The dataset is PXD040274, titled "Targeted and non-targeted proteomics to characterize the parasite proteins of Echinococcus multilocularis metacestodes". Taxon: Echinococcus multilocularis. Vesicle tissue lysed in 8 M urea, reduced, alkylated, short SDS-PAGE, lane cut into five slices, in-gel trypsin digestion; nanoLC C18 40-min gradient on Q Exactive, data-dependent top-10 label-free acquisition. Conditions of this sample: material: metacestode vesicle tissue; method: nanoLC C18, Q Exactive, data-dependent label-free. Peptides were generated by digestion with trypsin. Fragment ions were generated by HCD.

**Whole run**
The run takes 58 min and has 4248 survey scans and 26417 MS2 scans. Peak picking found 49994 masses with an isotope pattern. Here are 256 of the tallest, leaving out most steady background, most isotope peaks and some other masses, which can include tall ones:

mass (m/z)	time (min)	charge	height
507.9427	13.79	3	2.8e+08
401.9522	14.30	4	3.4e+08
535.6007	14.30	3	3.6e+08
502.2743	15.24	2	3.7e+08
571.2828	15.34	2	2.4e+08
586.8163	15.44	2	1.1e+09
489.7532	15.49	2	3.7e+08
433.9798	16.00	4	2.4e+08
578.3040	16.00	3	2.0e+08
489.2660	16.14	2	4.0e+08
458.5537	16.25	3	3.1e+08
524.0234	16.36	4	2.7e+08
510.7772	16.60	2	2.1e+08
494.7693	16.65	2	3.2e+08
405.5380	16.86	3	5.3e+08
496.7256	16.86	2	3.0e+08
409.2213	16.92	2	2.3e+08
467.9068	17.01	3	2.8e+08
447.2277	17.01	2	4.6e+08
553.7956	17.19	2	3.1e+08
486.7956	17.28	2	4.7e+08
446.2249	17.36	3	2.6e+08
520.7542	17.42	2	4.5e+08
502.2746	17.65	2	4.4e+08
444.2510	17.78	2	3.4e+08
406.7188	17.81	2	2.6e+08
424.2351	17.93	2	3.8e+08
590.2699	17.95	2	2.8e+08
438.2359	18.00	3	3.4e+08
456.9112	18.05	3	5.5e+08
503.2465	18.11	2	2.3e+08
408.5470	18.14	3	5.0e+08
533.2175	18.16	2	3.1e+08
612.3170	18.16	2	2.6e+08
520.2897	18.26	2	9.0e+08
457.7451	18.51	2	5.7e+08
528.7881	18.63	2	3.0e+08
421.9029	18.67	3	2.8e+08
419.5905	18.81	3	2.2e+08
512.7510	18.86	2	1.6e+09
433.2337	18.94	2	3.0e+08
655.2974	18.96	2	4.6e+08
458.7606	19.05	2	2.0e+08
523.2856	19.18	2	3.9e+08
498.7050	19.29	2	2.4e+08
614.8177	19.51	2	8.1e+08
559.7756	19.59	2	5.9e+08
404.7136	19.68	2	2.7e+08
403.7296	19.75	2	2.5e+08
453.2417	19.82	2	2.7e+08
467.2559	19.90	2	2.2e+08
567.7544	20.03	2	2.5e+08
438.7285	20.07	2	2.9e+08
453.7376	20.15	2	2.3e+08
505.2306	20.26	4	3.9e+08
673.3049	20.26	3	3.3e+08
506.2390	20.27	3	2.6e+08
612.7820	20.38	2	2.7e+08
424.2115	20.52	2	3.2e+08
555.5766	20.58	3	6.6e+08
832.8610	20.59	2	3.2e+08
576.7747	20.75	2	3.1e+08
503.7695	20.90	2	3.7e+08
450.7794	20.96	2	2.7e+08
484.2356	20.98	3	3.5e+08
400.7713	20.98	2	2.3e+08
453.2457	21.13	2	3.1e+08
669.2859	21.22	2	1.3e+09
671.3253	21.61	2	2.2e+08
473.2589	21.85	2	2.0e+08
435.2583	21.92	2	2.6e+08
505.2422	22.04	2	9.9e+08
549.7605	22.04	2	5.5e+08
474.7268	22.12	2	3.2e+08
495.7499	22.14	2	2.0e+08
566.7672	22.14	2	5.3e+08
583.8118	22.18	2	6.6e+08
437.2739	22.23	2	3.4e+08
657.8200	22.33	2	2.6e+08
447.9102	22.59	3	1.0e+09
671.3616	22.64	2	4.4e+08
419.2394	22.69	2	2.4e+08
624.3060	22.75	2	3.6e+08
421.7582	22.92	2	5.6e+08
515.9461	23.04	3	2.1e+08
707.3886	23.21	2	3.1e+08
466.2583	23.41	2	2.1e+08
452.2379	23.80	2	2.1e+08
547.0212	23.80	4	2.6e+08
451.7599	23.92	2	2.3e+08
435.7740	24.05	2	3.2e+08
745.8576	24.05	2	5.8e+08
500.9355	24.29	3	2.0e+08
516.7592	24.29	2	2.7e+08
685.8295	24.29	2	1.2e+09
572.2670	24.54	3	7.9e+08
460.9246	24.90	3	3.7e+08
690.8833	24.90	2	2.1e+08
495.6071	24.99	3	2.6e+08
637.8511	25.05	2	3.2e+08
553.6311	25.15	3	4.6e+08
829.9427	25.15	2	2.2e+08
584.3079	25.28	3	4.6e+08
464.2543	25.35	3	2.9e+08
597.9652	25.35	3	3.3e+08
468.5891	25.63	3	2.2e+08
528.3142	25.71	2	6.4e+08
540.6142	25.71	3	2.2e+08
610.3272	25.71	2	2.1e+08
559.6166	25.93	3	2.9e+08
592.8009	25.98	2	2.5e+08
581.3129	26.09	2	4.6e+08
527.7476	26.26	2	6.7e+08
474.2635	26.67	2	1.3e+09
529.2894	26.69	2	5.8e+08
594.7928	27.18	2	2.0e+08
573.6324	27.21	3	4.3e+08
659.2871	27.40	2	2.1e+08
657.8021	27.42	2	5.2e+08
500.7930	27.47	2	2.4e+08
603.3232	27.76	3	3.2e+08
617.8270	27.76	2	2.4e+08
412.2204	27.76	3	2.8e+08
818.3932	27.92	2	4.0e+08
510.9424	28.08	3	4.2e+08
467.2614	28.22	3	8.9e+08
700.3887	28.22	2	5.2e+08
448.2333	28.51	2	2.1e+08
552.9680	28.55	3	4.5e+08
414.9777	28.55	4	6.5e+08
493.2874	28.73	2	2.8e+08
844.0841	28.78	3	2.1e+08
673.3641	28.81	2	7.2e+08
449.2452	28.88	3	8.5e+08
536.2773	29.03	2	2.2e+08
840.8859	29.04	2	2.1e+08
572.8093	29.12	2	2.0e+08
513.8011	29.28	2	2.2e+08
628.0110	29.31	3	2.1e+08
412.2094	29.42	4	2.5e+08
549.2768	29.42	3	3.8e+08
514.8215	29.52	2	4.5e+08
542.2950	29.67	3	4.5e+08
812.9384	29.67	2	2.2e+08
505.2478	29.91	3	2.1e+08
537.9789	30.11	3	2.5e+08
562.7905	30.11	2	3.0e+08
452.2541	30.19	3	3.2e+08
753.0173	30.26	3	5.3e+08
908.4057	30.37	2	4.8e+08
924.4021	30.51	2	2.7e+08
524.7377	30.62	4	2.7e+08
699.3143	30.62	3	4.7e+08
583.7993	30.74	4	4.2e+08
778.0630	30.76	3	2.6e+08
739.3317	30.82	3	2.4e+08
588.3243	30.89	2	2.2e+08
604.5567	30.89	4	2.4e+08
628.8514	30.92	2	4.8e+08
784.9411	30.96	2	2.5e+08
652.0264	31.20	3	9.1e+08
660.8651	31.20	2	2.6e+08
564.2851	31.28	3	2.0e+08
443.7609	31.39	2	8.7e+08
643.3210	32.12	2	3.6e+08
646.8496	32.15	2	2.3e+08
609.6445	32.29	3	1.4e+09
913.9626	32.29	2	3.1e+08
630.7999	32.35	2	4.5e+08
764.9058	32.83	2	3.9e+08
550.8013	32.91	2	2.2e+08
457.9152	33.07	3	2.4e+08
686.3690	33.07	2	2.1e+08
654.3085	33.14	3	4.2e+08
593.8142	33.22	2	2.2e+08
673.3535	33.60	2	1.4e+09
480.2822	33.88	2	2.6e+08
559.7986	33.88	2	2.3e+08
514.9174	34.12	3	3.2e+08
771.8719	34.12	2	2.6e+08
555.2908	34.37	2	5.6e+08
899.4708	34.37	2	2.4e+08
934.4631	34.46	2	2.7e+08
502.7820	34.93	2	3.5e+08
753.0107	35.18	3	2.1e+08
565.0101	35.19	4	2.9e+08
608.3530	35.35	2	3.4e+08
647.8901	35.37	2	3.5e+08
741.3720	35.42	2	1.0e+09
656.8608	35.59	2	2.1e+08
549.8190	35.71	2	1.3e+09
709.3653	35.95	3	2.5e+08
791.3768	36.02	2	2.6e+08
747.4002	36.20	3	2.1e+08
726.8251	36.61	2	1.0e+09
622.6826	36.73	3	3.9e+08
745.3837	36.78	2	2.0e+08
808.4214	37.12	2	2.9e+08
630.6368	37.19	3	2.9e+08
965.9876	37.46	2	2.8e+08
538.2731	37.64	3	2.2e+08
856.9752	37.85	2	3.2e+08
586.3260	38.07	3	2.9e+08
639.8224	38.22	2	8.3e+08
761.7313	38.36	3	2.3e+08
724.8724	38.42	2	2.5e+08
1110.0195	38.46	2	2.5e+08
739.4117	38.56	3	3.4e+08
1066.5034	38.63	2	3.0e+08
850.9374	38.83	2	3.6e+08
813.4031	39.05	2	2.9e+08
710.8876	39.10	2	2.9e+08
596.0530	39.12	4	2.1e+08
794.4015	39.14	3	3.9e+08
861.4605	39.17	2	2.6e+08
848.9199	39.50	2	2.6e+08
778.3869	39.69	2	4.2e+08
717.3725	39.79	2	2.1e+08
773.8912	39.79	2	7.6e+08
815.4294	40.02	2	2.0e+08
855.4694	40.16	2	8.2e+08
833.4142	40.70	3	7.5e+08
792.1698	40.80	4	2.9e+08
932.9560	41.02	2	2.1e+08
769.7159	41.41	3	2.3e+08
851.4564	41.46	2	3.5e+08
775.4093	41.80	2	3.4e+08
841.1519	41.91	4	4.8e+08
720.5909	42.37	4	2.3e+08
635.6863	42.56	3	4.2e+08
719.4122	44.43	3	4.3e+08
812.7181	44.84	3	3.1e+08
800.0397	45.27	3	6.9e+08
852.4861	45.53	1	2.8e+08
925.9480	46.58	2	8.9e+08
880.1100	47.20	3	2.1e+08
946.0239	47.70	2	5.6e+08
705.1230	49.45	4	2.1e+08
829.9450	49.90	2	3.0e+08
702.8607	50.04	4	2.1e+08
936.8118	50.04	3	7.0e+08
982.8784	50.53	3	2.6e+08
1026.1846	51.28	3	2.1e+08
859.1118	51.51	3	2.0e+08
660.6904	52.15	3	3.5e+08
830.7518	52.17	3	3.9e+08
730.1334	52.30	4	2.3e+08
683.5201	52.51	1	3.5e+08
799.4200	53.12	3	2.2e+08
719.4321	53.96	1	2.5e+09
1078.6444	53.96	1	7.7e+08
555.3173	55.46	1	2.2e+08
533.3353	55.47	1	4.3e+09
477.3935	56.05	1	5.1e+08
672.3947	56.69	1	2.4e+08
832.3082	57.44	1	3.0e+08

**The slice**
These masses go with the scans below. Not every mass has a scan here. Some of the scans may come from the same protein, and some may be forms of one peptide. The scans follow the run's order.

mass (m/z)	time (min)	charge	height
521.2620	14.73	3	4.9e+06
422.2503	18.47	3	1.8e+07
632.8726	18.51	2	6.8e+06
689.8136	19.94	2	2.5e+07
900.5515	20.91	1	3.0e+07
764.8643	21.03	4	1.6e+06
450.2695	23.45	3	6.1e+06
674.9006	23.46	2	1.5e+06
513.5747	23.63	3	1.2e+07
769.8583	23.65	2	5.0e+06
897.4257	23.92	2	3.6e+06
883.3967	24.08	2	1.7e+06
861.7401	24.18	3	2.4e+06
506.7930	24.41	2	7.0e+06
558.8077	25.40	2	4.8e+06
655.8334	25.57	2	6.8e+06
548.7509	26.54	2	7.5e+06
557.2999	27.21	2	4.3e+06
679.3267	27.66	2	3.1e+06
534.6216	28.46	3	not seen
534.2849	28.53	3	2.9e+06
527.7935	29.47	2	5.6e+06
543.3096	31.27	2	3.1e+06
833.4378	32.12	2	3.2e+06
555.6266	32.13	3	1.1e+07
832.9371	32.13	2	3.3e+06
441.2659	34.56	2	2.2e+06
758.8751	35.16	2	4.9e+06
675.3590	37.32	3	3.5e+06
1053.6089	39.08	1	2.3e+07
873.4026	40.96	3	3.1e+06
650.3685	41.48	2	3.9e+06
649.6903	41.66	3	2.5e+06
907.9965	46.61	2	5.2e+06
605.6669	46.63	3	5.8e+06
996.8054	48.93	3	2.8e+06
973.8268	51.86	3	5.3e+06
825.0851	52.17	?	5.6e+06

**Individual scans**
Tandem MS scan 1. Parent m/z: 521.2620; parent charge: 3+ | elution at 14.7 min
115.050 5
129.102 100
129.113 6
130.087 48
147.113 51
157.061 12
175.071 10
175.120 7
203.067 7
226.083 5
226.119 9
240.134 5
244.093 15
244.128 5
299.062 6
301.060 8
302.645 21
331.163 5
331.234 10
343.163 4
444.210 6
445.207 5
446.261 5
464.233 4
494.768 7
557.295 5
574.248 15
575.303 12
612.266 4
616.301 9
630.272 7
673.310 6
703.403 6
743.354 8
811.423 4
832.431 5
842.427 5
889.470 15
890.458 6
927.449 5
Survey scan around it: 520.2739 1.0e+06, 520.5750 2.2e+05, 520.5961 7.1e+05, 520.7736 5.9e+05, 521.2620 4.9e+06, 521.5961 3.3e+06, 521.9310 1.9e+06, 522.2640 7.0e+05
Ranking:
1. SDKNEVGEKEDAIK, probability 0.99
Ion assignments: 129.102: y(1)-H2O; 130.087: y(1)-NH3; 147.113: y(1); 175.071: a(2); 203.067: b(2); 226.083: int(NE-H2O); 244.093: int(NE); 244.128: int(DK); 331.163: b(3); 331.234: y(3); 343.163: int(NEV); 444.210: int(GEKE); 445.207: b(4); 446.261: y(4); 494.768: y(9) 2+; 557.295: y(5)-H2O; 574.248: b(5); 575.303: y(5); 616.301: y(11) 2+; 673.310: b(6); 703.403: y(6); 832.431: y(7); 889.470: y(8)

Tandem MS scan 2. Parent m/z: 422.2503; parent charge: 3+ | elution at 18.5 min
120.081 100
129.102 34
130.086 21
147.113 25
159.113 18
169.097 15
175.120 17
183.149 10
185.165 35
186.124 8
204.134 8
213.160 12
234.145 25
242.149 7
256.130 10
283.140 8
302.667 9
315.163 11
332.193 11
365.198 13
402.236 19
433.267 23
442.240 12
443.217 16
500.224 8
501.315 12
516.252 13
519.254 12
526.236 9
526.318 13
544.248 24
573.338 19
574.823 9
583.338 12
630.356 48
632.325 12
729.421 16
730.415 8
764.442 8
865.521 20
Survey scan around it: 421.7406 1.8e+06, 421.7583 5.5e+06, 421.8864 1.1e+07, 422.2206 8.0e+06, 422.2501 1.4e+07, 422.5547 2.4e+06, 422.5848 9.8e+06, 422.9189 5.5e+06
Ranking:
1. VNSVPRPIPASK, probability 0.99
Ion assignments: 129.102: y(1)-H2O; 130.086: y(1)-NH3; 147.113: y(1); 186.124: a(2); 234.145: y(2); 256.130: int(PAS); 283.140: b(3)-H2O; 402.236: y(4); 433.267: y(8) 2+; 526.318: y(10) 2+; 574.823: y(11)-NH3 2+; 583.338: y(11) 2+; 865.521: y(8)

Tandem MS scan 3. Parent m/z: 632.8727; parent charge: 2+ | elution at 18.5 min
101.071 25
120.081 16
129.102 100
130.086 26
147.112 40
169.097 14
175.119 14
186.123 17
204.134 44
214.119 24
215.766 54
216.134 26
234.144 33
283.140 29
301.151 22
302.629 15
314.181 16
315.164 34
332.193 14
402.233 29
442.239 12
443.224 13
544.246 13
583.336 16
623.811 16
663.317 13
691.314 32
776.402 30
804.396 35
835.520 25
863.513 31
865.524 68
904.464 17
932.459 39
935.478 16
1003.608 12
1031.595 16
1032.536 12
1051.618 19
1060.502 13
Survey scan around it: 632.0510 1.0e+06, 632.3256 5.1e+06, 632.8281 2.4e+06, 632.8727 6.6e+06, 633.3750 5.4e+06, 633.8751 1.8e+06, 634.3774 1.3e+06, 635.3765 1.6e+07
The same neutral mass as scan 2, in a different charge state and at about the same time. Recurring here: scan 2's y(1), y(2), y(4), y(8) and y(11) 2+.
Ranking:
1. VNSVPRPIPASK, probability 0.99
Ion assignments: 129.102: y(1)-H2O; 130.086: y(1)-NH3; 147.112: y(1); 186.123: a(2); 214.119: b(2); 216.134: y(2)-H2O; 234.144: y(2); 283.140: b(3)-H2O; 301.151: b(3); 402.233: y(4); 583.336: y(11) 2+; 863.513: b(8); 865.524: y(8); 1003.608: a(10); 1031.595: b(10); 1051.618: y(10)
Further peaks fit a co-eluting peptide: DRGNTFLQQGK [z=2] - 204.134: y(2); 332.193: y(3); 544.246: b(5); 691.314: b(6); 804.396: b(7); 932.459: b(8)

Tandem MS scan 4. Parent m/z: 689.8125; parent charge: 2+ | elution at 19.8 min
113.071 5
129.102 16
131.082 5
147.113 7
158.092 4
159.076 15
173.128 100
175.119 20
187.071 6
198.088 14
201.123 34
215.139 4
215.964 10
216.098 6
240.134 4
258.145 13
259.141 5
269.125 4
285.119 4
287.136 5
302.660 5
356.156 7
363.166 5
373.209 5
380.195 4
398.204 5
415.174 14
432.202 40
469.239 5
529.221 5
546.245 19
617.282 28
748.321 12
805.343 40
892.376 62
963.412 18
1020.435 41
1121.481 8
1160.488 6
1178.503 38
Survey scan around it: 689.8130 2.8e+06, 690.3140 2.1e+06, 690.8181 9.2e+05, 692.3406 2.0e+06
Ranking:
1. SIGTGASGMANPC[+57.0215]R, probability 0.99
Ion assignments: 131.082: int(GT-CO); 158.092: y(1)-NH3; 159.076: int(GT); 173.128: a(2); 175.119: y(1); 198.088: int(GTG-H2O); 201.123: b(2); 216.098: int(GTG); 240.134: b(3)-H2O; 258.145: b(3); 287.136: int(GTGA); 398.204: b(5)-H2O; 415.174: y(3)-NH3; 432.202: y(3); 469.239: b(6)-H2O; 529.221: y(4)-NH3; 546.245: y(4); 617.282: y(5); 748.321: y(6); 805.343: y(7); 892.376: y(8); 963.412: y(9); 1020.435: y(10); 1121.481: y(11); 1160.488: y(12)-H2O; 1178.503: y(12)

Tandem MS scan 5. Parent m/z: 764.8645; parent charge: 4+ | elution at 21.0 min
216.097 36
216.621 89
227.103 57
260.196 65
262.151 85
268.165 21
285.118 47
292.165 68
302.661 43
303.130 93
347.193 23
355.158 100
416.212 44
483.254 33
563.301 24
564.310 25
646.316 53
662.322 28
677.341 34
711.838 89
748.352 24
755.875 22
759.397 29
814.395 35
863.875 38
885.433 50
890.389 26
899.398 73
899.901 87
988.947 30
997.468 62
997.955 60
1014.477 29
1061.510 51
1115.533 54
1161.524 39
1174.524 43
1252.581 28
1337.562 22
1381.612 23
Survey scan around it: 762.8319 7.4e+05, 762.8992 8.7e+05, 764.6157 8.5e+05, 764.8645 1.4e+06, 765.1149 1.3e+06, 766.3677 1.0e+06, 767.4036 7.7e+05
Ranking:
1. SSQIYKPEQPVASEEEHTEAHNSSELK with an M+2 precursor, probability 0.99
Ion assignments: 216.097: int(SQ); 227.103: int(PE); 260.196: y(2); 268.165: int(PVA); 285.118: b(3)-H2O; 292.165: int(YK); 303.130: b(3); 355.158: int(PEQ); 416.212: b(4); 483.254: int(KPEQ); 563.301: y(5); 677.341: y(6); 814.395: y(7); 863.875: y(15) 2+; 885.433: y(8); 890.389: y(16)-H2O 2+; 899.398: y(16) 2+; 899.901: y(16) 2+ isotope; 988.947: y(18)-NH3 2+; 997.468: y(18) 2+; 1014.477: y(9); 1061.510: b(9); 1115.533: y(10); 1174.524: y(21) 2+; 1252.581: y(11); 1381.612: y(12)

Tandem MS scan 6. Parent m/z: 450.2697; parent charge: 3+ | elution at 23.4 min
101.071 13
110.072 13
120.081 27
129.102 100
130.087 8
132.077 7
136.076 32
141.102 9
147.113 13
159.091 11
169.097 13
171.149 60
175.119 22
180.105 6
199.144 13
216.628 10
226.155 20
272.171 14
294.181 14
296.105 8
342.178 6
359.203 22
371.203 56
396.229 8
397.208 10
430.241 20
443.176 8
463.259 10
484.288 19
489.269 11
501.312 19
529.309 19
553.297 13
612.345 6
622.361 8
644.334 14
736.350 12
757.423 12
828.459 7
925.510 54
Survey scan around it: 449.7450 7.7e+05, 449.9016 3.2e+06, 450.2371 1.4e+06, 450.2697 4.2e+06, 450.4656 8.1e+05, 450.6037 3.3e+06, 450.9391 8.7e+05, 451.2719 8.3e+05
Ranking:
1. VVPKPALDVAPSR, probability 0.99
Ion assignments: 171.149: a(2); 175.119: y(1); 180.105: y(3) 2+; 199.144: b(2); 342.178: y(3)-NH3; 359.203: y(3); 397.208: int(PALD); 430.241: y(4); 463.259: y(9) 2+; 529.309: y(5); 644.334: y(6); 757.423: y(7); 828.459: y(8); 925.510: y(9)

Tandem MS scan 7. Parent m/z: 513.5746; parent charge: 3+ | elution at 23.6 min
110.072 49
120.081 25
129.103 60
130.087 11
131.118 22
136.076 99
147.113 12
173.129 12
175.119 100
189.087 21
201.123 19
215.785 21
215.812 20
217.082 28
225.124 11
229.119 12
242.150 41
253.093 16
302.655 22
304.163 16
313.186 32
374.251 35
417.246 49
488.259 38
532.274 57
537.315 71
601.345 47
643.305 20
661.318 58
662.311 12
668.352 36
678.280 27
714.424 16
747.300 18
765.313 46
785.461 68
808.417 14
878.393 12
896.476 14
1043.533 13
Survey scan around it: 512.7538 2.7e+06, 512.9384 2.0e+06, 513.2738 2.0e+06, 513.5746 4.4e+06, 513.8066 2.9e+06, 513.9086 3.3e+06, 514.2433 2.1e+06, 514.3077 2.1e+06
Ranking:
1. YNREDSLEDLER, probability 0.99
Ion assignments: 136.076: imm. Y; 175.119: y(1); 304.163: y(2); 417.246: y(3); 532.274: y(4); 643.305: y(5)-H2O; 661.318: y(5); 678.280: b(5); 747.300: b(6)-H2O; 765.313: b(6); 878.393: b(7)
Further peaks fit a co-eluting peptide: LQAILGAGQR [z=2] - 242.150: b(2); 313.186: b(3); 488.259: y(5); 601.345: y(6); 714.424: y(7); 785.461: y(8)

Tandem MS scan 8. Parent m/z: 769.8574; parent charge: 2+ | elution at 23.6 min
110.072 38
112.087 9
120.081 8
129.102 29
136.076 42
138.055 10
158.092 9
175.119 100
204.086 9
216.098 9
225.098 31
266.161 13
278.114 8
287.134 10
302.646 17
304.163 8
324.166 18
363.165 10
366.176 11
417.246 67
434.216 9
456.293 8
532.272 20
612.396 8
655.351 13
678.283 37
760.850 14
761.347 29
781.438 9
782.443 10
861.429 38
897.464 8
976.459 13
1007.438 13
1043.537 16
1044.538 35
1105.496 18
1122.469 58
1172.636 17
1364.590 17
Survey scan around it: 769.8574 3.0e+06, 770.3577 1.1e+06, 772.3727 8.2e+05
The same neutral mass as scan 7, at another charge and at about the same time. The peaks in common include scan 7's b(5), y(1), y(2), y(3) and y(4).
Ranking:
1. YNREDSLEDLER, probability 0.99
Ion assignments: 112.087: imm. R-NH3; 136.076: imm. Y; 158.092: y(1)-NH3; 175.119: y(1); 278.114: b(2); 287.134: y(2)-NH3; 304.163: y(2); 417.246: y(3); 434.216: b(3); 532.272: y(4); 678.283: b(5); 760.850: parent-H2O 2+; 761.347: parent-NH3 2+; 861.429: y(7); 976.459: y(8); 1007.438: b(8); 1105.496: y(9); 1122.469: b(9); 1364.590: b(11)

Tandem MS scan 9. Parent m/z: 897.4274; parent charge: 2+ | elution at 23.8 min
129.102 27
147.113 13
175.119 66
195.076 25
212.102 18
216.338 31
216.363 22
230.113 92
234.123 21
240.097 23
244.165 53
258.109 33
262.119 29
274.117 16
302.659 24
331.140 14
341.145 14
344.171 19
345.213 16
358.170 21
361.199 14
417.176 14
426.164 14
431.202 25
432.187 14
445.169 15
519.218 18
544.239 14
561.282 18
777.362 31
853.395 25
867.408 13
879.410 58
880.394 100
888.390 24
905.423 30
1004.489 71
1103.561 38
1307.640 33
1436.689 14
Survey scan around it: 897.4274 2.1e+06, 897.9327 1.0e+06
Ranking:
1. TQQEGFVVQSEDTTPK, probability 0.99
Ion assignments: 129.102: y(1)-H2O; 147.113: y(1); 212.102: b(2)-H2O; 230.113: b(2); 240.097: int(QE-H2O); 244.165: y(2); 258.109: int(QE); 341.145: b(3)-NH3; 345.213: y(3); 358.170: b(3); 544.239: b(5); 561.282: y(5); 777.362: y(7); 888.390: y(8)-NH3; 905.423: y(8); 1004.489: y(9); 1103.561: y(10); 1307.640: y(12); 1436.689: y(13)

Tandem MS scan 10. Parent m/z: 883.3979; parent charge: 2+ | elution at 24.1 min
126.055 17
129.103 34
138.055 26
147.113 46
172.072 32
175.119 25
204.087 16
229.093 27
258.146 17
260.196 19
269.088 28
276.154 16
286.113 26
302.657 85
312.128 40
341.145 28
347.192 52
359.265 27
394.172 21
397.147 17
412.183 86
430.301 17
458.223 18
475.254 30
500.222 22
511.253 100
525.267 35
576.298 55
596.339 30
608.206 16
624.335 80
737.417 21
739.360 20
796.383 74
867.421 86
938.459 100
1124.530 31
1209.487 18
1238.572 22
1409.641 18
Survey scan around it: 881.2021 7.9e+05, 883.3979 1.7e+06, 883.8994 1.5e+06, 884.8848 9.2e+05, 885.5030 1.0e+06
Ranking:
1. NGGGAGNNWAAGYTQAEK, probability 0.99
Ion assignments: 129.103: y(1)-H2O; 147.113: y(1); 172.072: b(2); 229.093: b(3); 258.146: y(2)-H2O; 269.088: b(4)-NH3; 276.154: y(2); 286.113: b(4); 347.192: y(3); 397.147: b(6)-NH3; 458.223: y(4)-NH3; 475.254: y(4); 576.298: y(5); 739.360: y(6); 796.383: y(7); 867.421: y(8); 938.459: y(9); 1124.530: y(10); 1238.572: y(11); 1409.641: y(13)

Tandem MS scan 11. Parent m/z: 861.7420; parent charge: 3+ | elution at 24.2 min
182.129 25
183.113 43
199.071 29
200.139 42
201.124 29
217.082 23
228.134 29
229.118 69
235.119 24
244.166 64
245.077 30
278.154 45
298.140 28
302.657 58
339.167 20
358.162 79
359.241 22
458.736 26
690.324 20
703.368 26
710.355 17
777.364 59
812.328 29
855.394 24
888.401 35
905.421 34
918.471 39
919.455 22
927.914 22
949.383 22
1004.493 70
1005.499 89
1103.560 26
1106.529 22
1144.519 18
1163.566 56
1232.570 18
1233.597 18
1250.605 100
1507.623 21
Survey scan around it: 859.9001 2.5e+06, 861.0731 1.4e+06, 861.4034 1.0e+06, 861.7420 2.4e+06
Ranking:
1. ESVEESKTQQEGFVVQSEDTTPK with an M+1 precursor, probability 0.85
Ion assignments: 199.071: b(2)-H2O; 217.082: b(2); 244.166: y(2); 298.140: b(3)-H2O; 358.162: int(VEE); 690.324: y(6); 777.364: y(7); 855.394: parent-H2O 3+; 888.401: y(8)-NH3; 905.421: y(8); 1004.493: y(9); 1005.499: y(9) isotope; 1103.560: y(10); 1233.597: y(11)-NH3

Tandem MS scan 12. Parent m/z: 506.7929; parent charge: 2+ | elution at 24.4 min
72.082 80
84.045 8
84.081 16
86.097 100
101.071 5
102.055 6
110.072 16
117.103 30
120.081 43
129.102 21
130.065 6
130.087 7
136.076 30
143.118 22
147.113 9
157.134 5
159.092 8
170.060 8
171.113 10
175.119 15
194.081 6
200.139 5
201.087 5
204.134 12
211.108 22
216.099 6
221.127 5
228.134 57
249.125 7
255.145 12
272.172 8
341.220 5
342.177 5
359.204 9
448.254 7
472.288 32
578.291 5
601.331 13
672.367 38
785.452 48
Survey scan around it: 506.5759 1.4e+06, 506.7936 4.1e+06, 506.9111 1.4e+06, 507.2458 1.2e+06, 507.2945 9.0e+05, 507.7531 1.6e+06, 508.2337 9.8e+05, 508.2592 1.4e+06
Ranking:
1. VQIAEISPR, probability 0.99
Ion assignments: 72.082: imm. V; 84.045: imm. E-H2O; 86.097: imm. L/I; 101.071: imm. Q; 102.055: imm. E; 175.119: y(1); 200.139: a(2); 201.087: int(AE); 211.108: b(2)-NH3; 228.134: b(2); 255.145: y(2)-NH3; 272.172: y(2); 341.220: b(3); 342.177: y(3)-NH3; 359.204: y(3); 448.254: y(8)-H2O 2+; 472.288: y(4); 601.331: y(5); 672.367: y(6); 785.452: y(7)

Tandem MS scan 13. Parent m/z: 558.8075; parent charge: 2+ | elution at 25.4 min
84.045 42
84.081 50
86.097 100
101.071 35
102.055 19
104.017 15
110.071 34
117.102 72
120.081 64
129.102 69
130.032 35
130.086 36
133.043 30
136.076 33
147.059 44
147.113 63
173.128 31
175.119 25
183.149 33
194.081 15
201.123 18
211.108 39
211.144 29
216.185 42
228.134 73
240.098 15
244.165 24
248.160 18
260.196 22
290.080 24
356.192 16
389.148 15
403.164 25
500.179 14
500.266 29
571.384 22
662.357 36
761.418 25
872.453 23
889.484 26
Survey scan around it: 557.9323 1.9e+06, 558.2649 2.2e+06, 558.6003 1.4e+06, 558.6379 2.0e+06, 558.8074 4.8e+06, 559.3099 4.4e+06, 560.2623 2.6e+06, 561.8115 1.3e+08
Ranking:
1. VQQVC[+57.0215]EILK, probability 0.99
Ion assignments: 84.045: imm. E-H2O; 84.081: imm. K-NH3; 86.097: imm. L/I; 101.071: imm. Q; 102.055: imm. E; 129.102: y(1)-H2O; 130.086: y(1)-NH3; 133.043: imm. C(cam); 147.113: y(1); 211.108: b(2)-NH3; 228.134: b(2); 260.196: y(2); 356.192: b(3); 389.148: int(VC[+57.0215]E); 403.164: int(C[+57.0215]EI); 500.266: y(8)-H2O 2+; 662.357: y(5); 761.418: y(6); 872.453: y(7)-NH3; 889.484: y(7)

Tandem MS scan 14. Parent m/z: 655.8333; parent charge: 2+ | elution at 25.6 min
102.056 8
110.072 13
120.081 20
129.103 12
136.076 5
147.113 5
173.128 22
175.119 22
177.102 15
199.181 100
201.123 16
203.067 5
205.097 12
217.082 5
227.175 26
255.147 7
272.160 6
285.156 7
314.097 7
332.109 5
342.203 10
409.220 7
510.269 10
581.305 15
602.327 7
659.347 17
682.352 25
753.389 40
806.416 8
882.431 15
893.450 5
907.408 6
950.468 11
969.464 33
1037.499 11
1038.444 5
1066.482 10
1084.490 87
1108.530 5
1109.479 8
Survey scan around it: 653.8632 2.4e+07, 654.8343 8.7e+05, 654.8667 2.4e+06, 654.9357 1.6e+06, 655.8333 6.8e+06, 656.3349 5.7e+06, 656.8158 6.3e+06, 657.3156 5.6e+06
Ranking:
1. LIDSEATATSFR, probability 0.99
Ion assignments: 102.056: imm. E; 120.081: imm. F; 175.119: y(1); 199.181: a(2); 203.067: int(DS); 217.082: int(SE); 227.175: b(2); 314.097: int(DSE-H2O); 332.109: int(DSE); 342.203: b(3); 409.220: y(3); 510.269: y(4); 581.305: y(5); 682.352: y(6); 753.389: y(7); 882.431: y(8); 969.464: y(9); 1066.482: y(10)-H2O; 1084.490: y(10)
Further peaks fit a co-eluting peptide: GFASGSFGPTTAGR [z=2] - 205.097: b(2); 602.327: y(6); 659.347: y(7); 806.416: y(8); 893.450: y(9); 950.468: y(10); 1037.499: y(11)

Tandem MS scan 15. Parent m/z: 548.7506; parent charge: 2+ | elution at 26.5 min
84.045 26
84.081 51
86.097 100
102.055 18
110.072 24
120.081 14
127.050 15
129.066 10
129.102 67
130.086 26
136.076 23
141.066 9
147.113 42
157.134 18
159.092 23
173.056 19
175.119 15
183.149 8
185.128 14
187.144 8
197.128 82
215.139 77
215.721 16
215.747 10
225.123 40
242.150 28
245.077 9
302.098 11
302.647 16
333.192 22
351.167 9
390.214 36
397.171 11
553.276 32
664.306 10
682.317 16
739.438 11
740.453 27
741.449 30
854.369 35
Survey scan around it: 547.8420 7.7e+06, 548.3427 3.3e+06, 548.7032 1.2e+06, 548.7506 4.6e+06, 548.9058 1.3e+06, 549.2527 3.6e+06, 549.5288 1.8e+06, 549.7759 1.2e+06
Ranking:
1. ELGDEYGWK, probability 0.99
Ion assignments: 84.045: imm. E-H2O; 84.081: imm. K-NH3; 86.097: imm. L/I; 102.055: a(1); 129.102: y(1)-H2O; 130.086: y(1)-NH3; 136.076: imm. Y; 147.113: y(1); 159.092: imm. W; 173.056: int(GD); 215.139: a(2); 225.123: b(2)-H2O; 245.077: int(DE); 302.098: int(GDE); 333.192: y(2); 390.214: y(3); 397.171: b(4)-H2O; 553.276: y(4); 664.306: y(5)-H2O; 682.317: y(5); 854.369: y(7)

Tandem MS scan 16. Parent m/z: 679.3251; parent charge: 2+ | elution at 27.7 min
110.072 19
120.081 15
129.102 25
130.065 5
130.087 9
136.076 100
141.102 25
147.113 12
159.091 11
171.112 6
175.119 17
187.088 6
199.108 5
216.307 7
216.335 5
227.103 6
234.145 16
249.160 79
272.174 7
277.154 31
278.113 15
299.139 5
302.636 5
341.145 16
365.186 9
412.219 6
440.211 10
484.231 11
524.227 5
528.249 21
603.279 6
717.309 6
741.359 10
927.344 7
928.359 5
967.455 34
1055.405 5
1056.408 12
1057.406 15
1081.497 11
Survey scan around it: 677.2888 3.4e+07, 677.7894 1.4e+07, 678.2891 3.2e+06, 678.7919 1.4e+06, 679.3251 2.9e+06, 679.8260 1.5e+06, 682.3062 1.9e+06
Ranking:
1. LYNPENVYMSK, probability 0.99
Ion assignments: 129.102: y(1)-H2O; 130.087: y(1)-NH3; 136.076: imm. Y; 147.113: y(1); 199.108: int(PE-CO); 227.103: int(PE); 234.145: y(2); 249.160: a(2); 277.154: b(2); 278.113: int(YN); 341.145: int(NPE); 365.186: y(3); 440.211: int(PENV); 484.231: y(8) 2+; 528.249: y(4); 603.279: int(PENVY); 741.359: y(6); 967.455: y(8); 1081.497: y(9)

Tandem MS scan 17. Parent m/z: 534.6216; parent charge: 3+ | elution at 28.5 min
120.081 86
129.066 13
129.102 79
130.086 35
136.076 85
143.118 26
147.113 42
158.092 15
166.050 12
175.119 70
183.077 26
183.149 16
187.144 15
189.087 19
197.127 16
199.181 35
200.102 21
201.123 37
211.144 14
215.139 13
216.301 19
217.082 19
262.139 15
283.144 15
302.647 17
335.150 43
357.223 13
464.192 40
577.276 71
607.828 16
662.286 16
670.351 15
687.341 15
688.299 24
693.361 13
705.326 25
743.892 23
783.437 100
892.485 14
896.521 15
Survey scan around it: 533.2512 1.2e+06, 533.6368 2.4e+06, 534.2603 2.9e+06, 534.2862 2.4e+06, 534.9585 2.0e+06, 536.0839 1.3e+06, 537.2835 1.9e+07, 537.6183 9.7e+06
Ranking:
1. LSRPLTDLQLEC[+57.0215]R with an M+1 precursor, probability 0.99
Ion assignments: 158.092: y(1)-NH3; 175.119: y(1); 201.123: b(2); 335.150: y(2); 357.223: b(3); 464.192: y(3); 577.276: y(4); 783.437: b(7); 896.521: b(8)

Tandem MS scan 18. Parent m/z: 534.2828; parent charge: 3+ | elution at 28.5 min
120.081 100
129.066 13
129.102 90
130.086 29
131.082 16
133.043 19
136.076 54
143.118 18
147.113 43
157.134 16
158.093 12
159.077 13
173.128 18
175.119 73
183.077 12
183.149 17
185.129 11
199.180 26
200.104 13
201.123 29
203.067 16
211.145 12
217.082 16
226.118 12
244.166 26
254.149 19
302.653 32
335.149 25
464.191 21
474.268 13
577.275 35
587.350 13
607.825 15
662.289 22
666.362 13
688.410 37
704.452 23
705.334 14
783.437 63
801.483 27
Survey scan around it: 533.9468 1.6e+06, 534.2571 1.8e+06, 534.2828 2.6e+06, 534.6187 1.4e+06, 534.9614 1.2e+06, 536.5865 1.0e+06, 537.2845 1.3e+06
Ranking:
1. LSRPLTDLQLEC[+57.0215]R, probability 0.90
Ion assignments: 133.043: imm. C(cam); 158.093: y(1)-NH3; 173.128: a(2); 175.119: y(1); 201.123: b(2); 335.149: y(2); 464.191: y(3); 577.275: y(4); 705.334: y(5); 783.437: b(7)

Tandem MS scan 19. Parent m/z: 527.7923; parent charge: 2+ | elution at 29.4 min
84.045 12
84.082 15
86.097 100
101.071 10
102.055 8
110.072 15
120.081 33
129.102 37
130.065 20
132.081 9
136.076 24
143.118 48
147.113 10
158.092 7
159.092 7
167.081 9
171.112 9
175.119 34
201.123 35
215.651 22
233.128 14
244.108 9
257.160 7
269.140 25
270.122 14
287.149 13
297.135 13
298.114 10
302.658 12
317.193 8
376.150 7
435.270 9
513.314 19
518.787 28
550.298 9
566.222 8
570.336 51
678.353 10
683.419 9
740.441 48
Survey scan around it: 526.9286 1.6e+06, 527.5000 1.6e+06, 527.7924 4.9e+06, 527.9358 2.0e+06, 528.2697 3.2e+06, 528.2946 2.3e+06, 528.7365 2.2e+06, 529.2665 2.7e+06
Ranking:
1. QWGLGPVAAR, probability 0.99
Ion assignments: 84.045: imm. Q-NH3; 86.097: imm. L/I; 101.071: a(1); 143.118: int(GL-CO); 158.092: y(1)-NH3; 159.092: imm. W; 171.112: int(GL); 175.119: y(1); 244.108: int(WG); 257.160: y(5) 2+; 287.149: a(2); 297.135: b(2)-H2O; 298.114: b(2)-NH3; 317.193: y(3); 513.314: y(5); 518.787: parent-H2O 2+; 570.336: y(6); 683.419: y(7); 740.441: y(8)

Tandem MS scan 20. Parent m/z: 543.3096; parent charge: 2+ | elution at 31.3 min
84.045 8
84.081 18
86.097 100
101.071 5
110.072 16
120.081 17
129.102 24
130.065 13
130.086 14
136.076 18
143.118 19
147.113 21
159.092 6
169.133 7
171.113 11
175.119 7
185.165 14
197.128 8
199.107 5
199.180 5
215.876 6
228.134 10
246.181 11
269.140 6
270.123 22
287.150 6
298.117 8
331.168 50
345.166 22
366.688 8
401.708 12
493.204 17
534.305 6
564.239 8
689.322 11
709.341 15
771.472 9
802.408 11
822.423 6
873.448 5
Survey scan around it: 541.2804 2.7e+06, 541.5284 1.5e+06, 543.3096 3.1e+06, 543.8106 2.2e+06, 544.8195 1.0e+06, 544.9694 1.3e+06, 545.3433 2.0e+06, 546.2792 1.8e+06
Ranking:
1. QWANLNIVK, probability 0.90
Ion assignments: 84.045: imm. Q-NH3; 84.081: imm. K-NH3; 86.097: imm. L/I; 101.071: a(1); 129.102: y(1)-H2O; 130.086: y(1)-NH3; 147.113: y(1); 159.092: imm. W; 246.181: y(2); 287.150: a(2); 298.117: b(2)-NH3; 534.305: parent-H2O 2+; 709.341: b(6)-H2O; 771.472: y(7); 822.423: b(7)-H2O

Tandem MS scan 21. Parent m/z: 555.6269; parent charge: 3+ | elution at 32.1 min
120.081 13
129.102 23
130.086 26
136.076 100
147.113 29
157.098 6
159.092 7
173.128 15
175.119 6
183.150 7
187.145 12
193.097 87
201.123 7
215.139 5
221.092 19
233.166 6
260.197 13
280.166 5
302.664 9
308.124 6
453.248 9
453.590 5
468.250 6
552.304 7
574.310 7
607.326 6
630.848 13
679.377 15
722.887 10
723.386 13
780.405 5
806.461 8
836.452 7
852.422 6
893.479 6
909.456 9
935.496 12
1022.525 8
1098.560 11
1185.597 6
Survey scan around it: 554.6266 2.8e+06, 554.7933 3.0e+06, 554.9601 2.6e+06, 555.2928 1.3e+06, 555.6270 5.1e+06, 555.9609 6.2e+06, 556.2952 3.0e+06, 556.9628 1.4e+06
Ranking:
1. GYSPLNRPLDEYIK, probability 0.99
Ion assignments: 129.102: y(1)-H2O; 130.086: y(1)-NH3; 136.076: imm. Y; 147.113: y(1); 193.097: a(2); 221.092: b(2); 260.197: y(2); 308.124: b(3); 552.304: y(4); 574.310: y(9) 2+; 630.848: y(10) 2+; 679.377: y(11) 2+; 722.887: y(12) 2+; 723.386: y(12) 2+ isotope; 780.405: y(6)

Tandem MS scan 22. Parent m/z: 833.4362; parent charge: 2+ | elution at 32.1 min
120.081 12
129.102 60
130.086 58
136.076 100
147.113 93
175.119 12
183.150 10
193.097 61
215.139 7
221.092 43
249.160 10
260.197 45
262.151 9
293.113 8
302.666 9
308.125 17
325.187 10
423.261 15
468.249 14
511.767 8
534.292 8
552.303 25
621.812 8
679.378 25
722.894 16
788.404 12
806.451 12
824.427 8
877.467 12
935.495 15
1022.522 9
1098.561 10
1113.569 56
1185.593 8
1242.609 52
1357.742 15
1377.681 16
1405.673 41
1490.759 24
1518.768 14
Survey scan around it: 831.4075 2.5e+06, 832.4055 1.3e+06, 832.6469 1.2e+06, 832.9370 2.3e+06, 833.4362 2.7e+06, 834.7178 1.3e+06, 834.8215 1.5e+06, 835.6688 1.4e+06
Ranking:
1. GYSPLNRPLDEYIK with an M+1 precursor, probability 0.99
Ion assignments: 129.102: y(1)-H2O; 130.086: y(1)-NH3; 136.076: imm. Y; 147.113: y(1); 193.097: a(2); 221.092: b(2); 260.197: y(2); 293.113: int(EY); 308.125: b(3); 325.187: int(PLN); 423.261: y(3); 534.292: y(4)-H2O; 552.303: y(4); 621.812: b(11) 2+; 679.378: y(11) 2+; 722.894: y(12) 2+; 788.404: b(7); 824.427: parent-NH3 2+; 877.467: y(7); 1113.569: b(10); 1242.609: b(11); 1357.742: y(11); 1377.681: a(12); 1405.673: b(12); 1490.759: a(13); 1518.768: b(13)

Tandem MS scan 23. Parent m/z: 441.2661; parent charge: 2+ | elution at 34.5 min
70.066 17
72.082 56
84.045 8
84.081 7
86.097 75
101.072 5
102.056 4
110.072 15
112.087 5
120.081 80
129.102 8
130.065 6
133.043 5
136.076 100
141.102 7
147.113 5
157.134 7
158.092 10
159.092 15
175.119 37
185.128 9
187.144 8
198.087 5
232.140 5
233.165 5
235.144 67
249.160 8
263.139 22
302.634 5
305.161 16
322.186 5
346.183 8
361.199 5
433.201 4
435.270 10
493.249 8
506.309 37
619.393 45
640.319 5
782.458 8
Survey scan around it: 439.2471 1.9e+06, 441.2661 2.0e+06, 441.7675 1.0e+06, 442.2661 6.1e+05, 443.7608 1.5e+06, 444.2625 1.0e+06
Ranking:
1. VYIAIFR, probability 0.99
Ion assignments: 72.082: imm. V; 86.097: imm. L/I; 112.087: imm. R-NH3; 120.081: imm. F; 136.076: imm. Y; 157.134: int(IA-CO); 158.092: y(1)-NH3; 175.119: y(1); 185.128: int(IA); 235.144: a(2); 263.139: b(2); 305.161: y(2)-NH3; 322.186: y(2); 435.270: y(3); 506.309: y(4); 619.393: y(5); 782.458: y(6)

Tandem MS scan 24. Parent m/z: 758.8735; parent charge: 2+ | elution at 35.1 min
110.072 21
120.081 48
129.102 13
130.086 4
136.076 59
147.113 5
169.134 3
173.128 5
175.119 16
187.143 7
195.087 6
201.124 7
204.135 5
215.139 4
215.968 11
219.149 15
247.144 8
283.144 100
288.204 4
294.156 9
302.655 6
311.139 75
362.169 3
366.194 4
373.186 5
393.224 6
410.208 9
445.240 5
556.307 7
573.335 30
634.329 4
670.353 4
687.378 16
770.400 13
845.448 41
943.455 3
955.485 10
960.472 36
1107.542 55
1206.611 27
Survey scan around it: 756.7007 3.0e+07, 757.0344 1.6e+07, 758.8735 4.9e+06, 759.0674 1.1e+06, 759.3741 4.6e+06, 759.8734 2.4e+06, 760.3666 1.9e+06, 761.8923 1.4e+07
Ranking:
1. YFVFDSANPSTLR, probability 0.99
Ion assignments: 120.081: imm. F; 136.076: imm. Y; 175.119: y(1); 187.143: int(TL-CO); 215.139: int(TL); 219.149: int(FV-CO); 247.144: int(FV); 283.144: a(2); 288.204: y(2); 311.139: b(2); 362.169: int(VFD); 410.208: b(3); 556.307: y(5)-NH3; 573.335: y(5); 670.353: y(6)-NH3; 687.378: y(6); 845.448: y(8); 943.455: y(9)-NH3; 960.472: y(9); 1107.542: y(10); 1206.611: y(11)
Further peaks fit a co-eluting peptide: GVHVPGSPFQLTVGQPVEGGPSK [z=3] - 147.113: y(1); 294.156: b(3); 393.224: b(4); 445.240: y(5); 634.329: b(7); 770.400: y(8); 955.485: y(10)

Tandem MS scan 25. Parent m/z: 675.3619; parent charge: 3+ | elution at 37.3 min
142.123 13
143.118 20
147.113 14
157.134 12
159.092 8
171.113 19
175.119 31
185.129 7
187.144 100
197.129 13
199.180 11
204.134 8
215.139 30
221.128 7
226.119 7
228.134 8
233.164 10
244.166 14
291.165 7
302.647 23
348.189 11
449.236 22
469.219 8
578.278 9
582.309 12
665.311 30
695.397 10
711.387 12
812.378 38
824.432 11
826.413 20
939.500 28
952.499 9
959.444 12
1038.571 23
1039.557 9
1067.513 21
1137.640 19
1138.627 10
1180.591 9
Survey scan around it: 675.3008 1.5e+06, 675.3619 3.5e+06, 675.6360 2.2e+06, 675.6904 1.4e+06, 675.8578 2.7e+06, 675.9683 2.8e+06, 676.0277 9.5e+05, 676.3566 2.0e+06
Ranking:
1. LTLNADC[+57.0215]VVVLDNTALHR, probability 0.90
Ion assignments: 157.134: int(AL-CO); 175.119: y(1); 185.129: int(AL); 187.144: a(2); 197.129: b(2)-H2O; 215.139: b(2); 228.134: int(LN); 711.387: y(6); 826.413: y(7); 939.500: y(8); 1038.571: y(9); 1137.640: y(10)
Further peaks fit a co-eluting peptide: VALDQEILMYR [z=2] - 171.113: b(2); 469.219: y(3); 582.309: y(4); 824.432: y(6); 1067.513: y(8)

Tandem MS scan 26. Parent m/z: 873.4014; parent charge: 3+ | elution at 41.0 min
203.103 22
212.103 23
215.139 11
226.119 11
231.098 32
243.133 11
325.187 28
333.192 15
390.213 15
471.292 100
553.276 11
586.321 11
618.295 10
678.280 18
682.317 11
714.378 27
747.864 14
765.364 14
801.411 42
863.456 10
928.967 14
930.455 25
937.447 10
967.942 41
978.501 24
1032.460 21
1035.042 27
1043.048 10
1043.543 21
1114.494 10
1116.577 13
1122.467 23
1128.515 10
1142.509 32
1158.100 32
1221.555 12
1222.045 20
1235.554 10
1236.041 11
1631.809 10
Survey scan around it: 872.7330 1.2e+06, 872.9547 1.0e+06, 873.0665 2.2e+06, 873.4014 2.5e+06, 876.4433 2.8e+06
Ranking:
1. YNREDSLEDLERELGDEYGWK with an M+2 precursor, probability 0.90
Ion assignments: 333.192: y(2); 390.213: y(3); 553.276: y(4); 678.280: b(5); 682.317: y(5); 747.864: y(12) 2+; 967.942: b(16) 2+; 1032.460: b(17) 2+; 1122.467: b(9); 1142.509: b(19) 2+; 1235.554: b(10)

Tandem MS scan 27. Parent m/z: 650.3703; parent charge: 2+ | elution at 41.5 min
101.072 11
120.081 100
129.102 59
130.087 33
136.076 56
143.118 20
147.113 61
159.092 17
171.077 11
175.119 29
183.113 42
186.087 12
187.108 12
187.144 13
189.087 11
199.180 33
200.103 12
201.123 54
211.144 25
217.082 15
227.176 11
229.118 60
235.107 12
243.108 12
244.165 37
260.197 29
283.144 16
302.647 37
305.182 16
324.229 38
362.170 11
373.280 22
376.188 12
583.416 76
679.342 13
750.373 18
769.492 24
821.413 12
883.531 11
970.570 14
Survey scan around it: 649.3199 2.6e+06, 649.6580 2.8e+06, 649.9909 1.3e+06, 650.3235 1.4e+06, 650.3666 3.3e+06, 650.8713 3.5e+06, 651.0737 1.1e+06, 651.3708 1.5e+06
Ranking:
1. LDTSNWPLLLK, probability 0.99
Ion assignments: 129.102: y(1)-H2O; 130.087: y(1)-NH3; 147.113: y(1); 159.092: imm. W; 201.123: a(2); 229.118: b(2); 260.197: y(2); 324.229: int(PLL); 373.280: y(3); 583.416: y(5); 769.492: y(6); 883.531: y(7); 970.570: y(8)

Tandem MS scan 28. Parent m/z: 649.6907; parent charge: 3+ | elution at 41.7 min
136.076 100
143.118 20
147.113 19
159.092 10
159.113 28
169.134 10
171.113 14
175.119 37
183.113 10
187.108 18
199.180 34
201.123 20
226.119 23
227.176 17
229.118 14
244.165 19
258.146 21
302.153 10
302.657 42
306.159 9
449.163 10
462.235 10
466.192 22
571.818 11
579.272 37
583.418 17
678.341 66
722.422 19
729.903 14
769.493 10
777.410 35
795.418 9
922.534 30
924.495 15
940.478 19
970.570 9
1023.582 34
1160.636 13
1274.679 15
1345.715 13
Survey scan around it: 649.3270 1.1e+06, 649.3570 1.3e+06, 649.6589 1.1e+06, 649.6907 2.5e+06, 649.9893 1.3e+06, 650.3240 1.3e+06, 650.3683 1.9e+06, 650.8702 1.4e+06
Ranking:
1. VSGLMLANHTSISSLFLR with an M+1 precursor, probability 0.99
Ion assignments: 159.113: a(2); 175.119: y(1); 187.108: b(2); 226.119: b(3)-H2O; 258.146: int(SGL); 302.153: int(GLM); 462.235: b(9) 2+; 571.818: y(10)-H2O 2+; 722.422: y(6); 729.903: y(13) 2+; 795.418: y(14) 2+; 922.534: y(8); 1023.582: y(9); 1160.636: y(10); 1274.679: y(11); 1345.715: y(12)

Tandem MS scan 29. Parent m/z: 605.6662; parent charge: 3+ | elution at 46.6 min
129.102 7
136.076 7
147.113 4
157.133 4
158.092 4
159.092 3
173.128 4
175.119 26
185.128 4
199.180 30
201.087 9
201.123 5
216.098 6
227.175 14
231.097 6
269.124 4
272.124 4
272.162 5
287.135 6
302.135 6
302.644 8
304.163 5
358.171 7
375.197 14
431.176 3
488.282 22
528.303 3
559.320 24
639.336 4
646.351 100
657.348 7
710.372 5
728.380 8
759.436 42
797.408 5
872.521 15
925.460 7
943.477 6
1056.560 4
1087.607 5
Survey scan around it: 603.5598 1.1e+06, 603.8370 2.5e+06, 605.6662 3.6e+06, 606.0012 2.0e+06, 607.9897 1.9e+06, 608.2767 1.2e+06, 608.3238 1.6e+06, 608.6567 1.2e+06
Ranking:
1. LLTEAEASQLISAIAER, probability 0.99
Ion assignments: 157.133: int(AI-CO); 158.092: y(1)-NH3; 173.128: int(IS-CO); 175.119: y(1); 185.128: int(AI); 199.180: a(2); 201.087: int(EA); 201.123: int(IS); 216.098: int(SQ); 227.175: b(2); 231.097: int(TE); 272.124: int(AEA); 272.162: int(ISA); 287.135: y(2)-NH3; 302.135: int(TEA); 304.163: y(2); 358.171: y(3)-NH3; 375.197: y(3); 431.176: int(TEAE); 488.282: y(4); 528.303: b(5); 559.320: y(5); 639.336: b(6)-H2O; 646.351: y(6); 657.348: b(6); 710.372: b(7)-H2O; 728.380: b(7); 759.436: y(7); 797.408: b(8)-H2O; 872.521: y(8); 925.460: b(9)-H2O; 943.477: b(9); 1056.560: b(10); 1087.607: y(10)

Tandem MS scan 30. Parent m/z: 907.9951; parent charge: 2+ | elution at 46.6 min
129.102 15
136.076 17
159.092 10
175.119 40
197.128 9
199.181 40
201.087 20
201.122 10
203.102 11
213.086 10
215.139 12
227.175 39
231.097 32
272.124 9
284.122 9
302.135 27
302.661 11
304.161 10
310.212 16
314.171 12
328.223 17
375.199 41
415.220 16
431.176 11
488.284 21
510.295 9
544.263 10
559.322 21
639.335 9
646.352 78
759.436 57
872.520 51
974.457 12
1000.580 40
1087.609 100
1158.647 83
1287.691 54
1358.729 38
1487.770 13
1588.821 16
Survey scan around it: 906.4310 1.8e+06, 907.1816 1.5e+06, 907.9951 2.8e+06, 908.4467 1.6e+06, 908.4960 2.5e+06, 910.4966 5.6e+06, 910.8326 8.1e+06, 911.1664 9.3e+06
Same neutral mass as scan 29, at another charge and at about the same time. The peaks in common include scan 29's y(2), y(3), y(4), y(5), y(6), y(7), y(8) and y(10).
Ranking:
1. LLTEAEASQLISAIAER, probability 0.99
Ion assignments: 175.119: y(1); 197.128: int(LT-H2O); 199.181: a(2); 201.087: int(EA); 201.122: int(IS); 203.102: int(TE-CO); 213.086: int(TE-H2O); 215.139: int(LT); 227.175: b(2); 231.097: int(TE); 272.124: int(AEA); 284.122: int(TEA-H2O); 302.135: int(TEA); 304.161: y(2); 310.212: b(3)-H2O; 314.171: int(IAE); 328.223: b(3); 375.199: y(3); 415.220: int(LTEA); 431.176: int(TEAE); 488.284: y(4); 510.295: b(5)-H2O; 559.322: y(5); 639.335: b(6)-H2O; 646.352: y(6); 759.436: y(7); 872.520: y(8); 1000.580: y(9); 1087.609: y(10); 1158.647: y(11); 1287.691: y(12); 1358.729: y(13); 1487.770: y(14); 1588.821: y(15)

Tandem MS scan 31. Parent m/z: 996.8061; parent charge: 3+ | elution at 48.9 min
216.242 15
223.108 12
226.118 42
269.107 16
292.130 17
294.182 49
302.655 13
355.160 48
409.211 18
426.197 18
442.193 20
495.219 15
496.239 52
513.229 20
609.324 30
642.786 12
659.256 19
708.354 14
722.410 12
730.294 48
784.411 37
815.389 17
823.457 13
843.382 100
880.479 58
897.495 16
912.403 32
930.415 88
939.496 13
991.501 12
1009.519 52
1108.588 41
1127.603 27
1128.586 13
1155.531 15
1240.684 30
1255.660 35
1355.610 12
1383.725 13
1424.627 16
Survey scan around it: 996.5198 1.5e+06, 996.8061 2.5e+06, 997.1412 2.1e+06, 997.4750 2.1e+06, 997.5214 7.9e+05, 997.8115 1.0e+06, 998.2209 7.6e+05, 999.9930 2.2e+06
Ranking:
1. HMGGFEAISPQEASYQFVEGTLLSDFK, probability 0.99
Ion assignments: 226.118: int(PQ); 269.107: b(2); 292.130: int(YQ); 294.182: y(2); 355.160: int(PQE); 409.211: y(3); 426.197: int(PQEA); 442.193: int(SPQE); 496.239: y(4); 513.229: int(PQEAS); 609.324: y(5); 642.786: b(12) 2+; 659.256: b(6); 722.410: y(6); 730.294: b(7); 815.389: a(8); 823.457: y(7); 843.382: b(8); 880.479: y(8); 912.403: b(9)-H2O; 930.415: b(9); 991.501: y(9)-H2O; 1009.519: y(9); 1108.588: y(10); 1155.531: b(11); 1255.660: y(11); 1355.610: b(13); 1383.725: y(12); 1424.627: b(14)-H2O

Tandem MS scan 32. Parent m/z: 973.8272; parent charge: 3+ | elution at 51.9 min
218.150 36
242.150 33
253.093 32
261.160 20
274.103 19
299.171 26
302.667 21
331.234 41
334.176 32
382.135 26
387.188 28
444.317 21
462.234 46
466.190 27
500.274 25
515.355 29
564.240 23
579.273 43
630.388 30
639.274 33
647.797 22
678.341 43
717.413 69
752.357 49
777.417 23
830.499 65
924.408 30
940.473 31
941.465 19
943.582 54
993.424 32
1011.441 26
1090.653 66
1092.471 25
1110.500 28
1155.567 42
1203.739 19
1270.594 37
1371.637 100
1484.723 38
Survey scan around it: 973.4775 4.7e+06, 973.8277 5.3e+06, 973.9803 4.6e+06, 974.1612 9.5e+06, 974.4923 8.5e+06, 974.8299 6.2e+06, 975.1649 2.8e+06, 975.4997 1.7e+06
Ranking:
1. DHESLGLGDSVTTMDGTLFLLSDALLAK, probability 0.99
Ion assignments: 218.150: y(2); 253.093: b(2); 261.160: int(LF); 274.103: int(DGT); 331.234: y(3); 382.135: b(3); 387.188: int(ESLG); 444.317: y(4); 515.355: y(5); 564.240: b(5)-H2O; 630.388: y(6); 639.274: b(6); 647.797: b(13)-H2O 2+; 717.413: y(7); 752.357: b(7); 830.499: y(8); 924.408: b(9); 943.582: y(9); 993.424: b(10)-H2O; 1011.441: b(10); 1090.653: y(10); 1110.500: b(11); 1203.739: y(11)
Further peaks fit a co-eluting peptide: YGIQITDSQYVVLC[+57.0215]MR [z=2] - 334.176: b(3); 462.234: b(4); 466.190: y(3); 579.273: y(4); 678.341: y(5); 940.473: y(7); 1155.567: y(9); 1270.594: y(10); 1371.637: y(11); 1484.723: y(12)

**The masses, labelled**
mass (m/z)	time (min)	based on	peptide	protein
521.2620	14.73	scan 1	SDKNEVGEKEDAIK	Dyskeratosis congenita 1 dyskerin (A0A087VX70)
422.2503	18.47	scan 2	VNSVPRPIPASK	Transmembrane 9 superfamily member (A0A087VWY3)
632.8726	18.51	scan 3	VNSVPRPIPASK	Transmembrane 9 superfamily member (A0A087VWY3)
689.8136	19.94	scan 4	SIGTGASGMANPC[+57.0215]R	Transmembrane 9 superfamily member (A0A087VWY3)
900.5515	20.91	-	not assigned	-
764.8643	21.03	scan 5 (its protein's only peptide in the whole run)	SSQIYKPEQPVASEEEHTEAHNSSELK with an M+2 precursor	Expressed conserved protein (A0A068YMG2) (rests on one peptide)
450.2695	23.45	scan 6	VVPKPALDVAPSR	Bravo-like intracellular region (A0A087W2P1)
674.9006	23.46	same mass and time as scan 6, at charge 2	VVPKPALDVAPSR	Bravo-like intracellular region (A0A087W2P1)
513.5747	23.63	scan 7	YNREDSLEDLER	Transmembrane 9 superfamily member (A0A087VWY3)
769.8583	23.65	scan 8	YNREDSLEDLER	Transmembrane 9 superfamily member (A0A087VWY3)
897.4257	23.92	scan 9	TQQEGFVVQSEDTTPK	Dyskeratosis congenita 1 dyskerin (A0A087VX70)
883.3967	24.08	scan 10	NGGGAGNNWAAGYTQAEK	Tubulin gamma chain (A0A068YIY8)
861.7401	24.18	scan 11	ESVEESKTQQEGFVVQSEDTTPK with an M+1 precursor	Dyskeratosis congenita 1 dyskerin (A0A087VX70)
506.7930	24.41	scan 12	VQIAEISPR	Bravo-like intracellular region (A0A087W2P1)
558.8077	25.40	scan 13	VQQVC[+57.0215]EILK	Dyskeratosis congenita 1 dyskerin (A0A087VX70)
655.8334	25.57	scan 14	LIDSEATATSFR	Bravo-like intracellular region (A0A087W2P1)
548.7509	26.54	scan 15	ELGDEYGWK	Transmembrane 9 superfamily member (A0A087VWY3)
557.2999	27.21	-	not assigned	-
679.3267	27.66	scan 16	LYNPENVYMSK	Tubulin gamma chain (A0A068YIY8)
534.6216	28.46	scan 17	LSRPLTDLQLEC[+57.0215]R with an M+1 precursor	Bravo-like intracellular region (A0A087W2P1)
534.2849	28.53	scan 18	LSRPLTDLQLEC[+57.0215]R	Bravo-like intracellular region (A0A087W2P1)
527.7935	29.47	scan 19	QWGLGPVAAR	Dyskeratosis congenita 1 dyskerin (A0A087VX70)
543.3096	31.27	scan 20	QWANLNIVK	Bravo-like intracellular region (A0A087W2P1)
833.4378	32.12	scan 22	GYSPLNRPLDEYIK with an M+1 precursor	Dyskeratosis congenita 1 dyskerin (A0A087VX70)
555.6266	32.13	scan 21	GYSPLNRPLDEYIK	Dyskeratosis congenita 1 dyskerin (A0A087VX70)
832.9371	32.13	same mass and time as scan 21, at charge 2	GYSPLNRPLDEYIK	Dyskeratosis congenita 1 dyskerin (A0A087VX70)
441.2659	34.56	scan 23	VYIAIFR	Dyskeratosis congenita 1 dyskerin (A0A087VX70)
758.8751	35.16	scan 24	YFVFDSANPSTLR	Bravo-like intracellular region (A0A087W2P1)
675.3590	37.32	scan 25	LTLNADC[+57.0215]VVVLDNTALHR	Tubulin gamma chain (A0A068YIY8)
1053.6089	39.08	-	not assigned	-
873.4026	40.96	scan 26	YNREDSLEDLERELGDEYGWK with an M+2 precursor	Transmembrane 9 superfamily member (A0A087VWY3)
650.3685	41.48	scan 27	LDTSNWPLLLK	Dyskeratosis congenita 1 dyskerin (A0A087VX70)
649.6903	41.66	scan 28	VSGLMLANHTSISSLFLR with an M+1 precursor	Tubulin gamma chain (A0A068YIY8)
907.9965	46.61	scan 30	LLTEAEASQLISAIAER	Transmembrane 9 superfamily member (A0A087VWY3)
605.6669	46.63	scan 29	LLTEAEASQLISAIAER	Transmembrane 9 superfamily member (A0A087VWY3)
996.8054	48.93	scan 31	HMGGFEAISPQEASYQFVEGTLLSDFK	Bravo-like intracellular region (A0A087W2P1)
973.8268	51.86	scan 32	DHESLGLGDSVTTMDGTLFLLSDALLAK	Bravo-like intracellular region (A0A087W2P1)
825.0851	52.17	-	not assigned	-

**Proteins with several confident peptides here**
- Scans 1, 9, 11, 13, 19, 21, 22, 23 and 27: 8 peptides of Dyskeratosis congenita 1 dyskerin (EmuJ_000063500, A0A087VX70). These scans cover residues 11-44, 62-75, 139-145, 156-164, 366-375 and 387-400 of its 434 residues.
- Scans 2, 3, 4, 7, 8, 15, 26, 29 and 30: 6 peptides of Transmembrane 9 superfamily member (EmuJ_000042800, A0A087VWY3). These scans cover residues 56-72, 198-218 and 366-391 of its 591 residues.
- Scans 6, 12, 14, 17, 18, 20, 24, 31 and 32: 8 peptides of Bravo-like intracellular region (EmuJ_000264700, A0A087W2P1). These scans cover residues 191-199, 251-278, 325-351, 377-388, 545-557, 582-590, 614-626 and 680-692 of its 893 residues.
- Scans 10, 16, 25 and 28: 4 peptides of Tubulin gamma chain (EmuJ_001099700, A0A068YIY8). These scans cover residues 85-113, 195-212 and 373-390 of its 468 residues.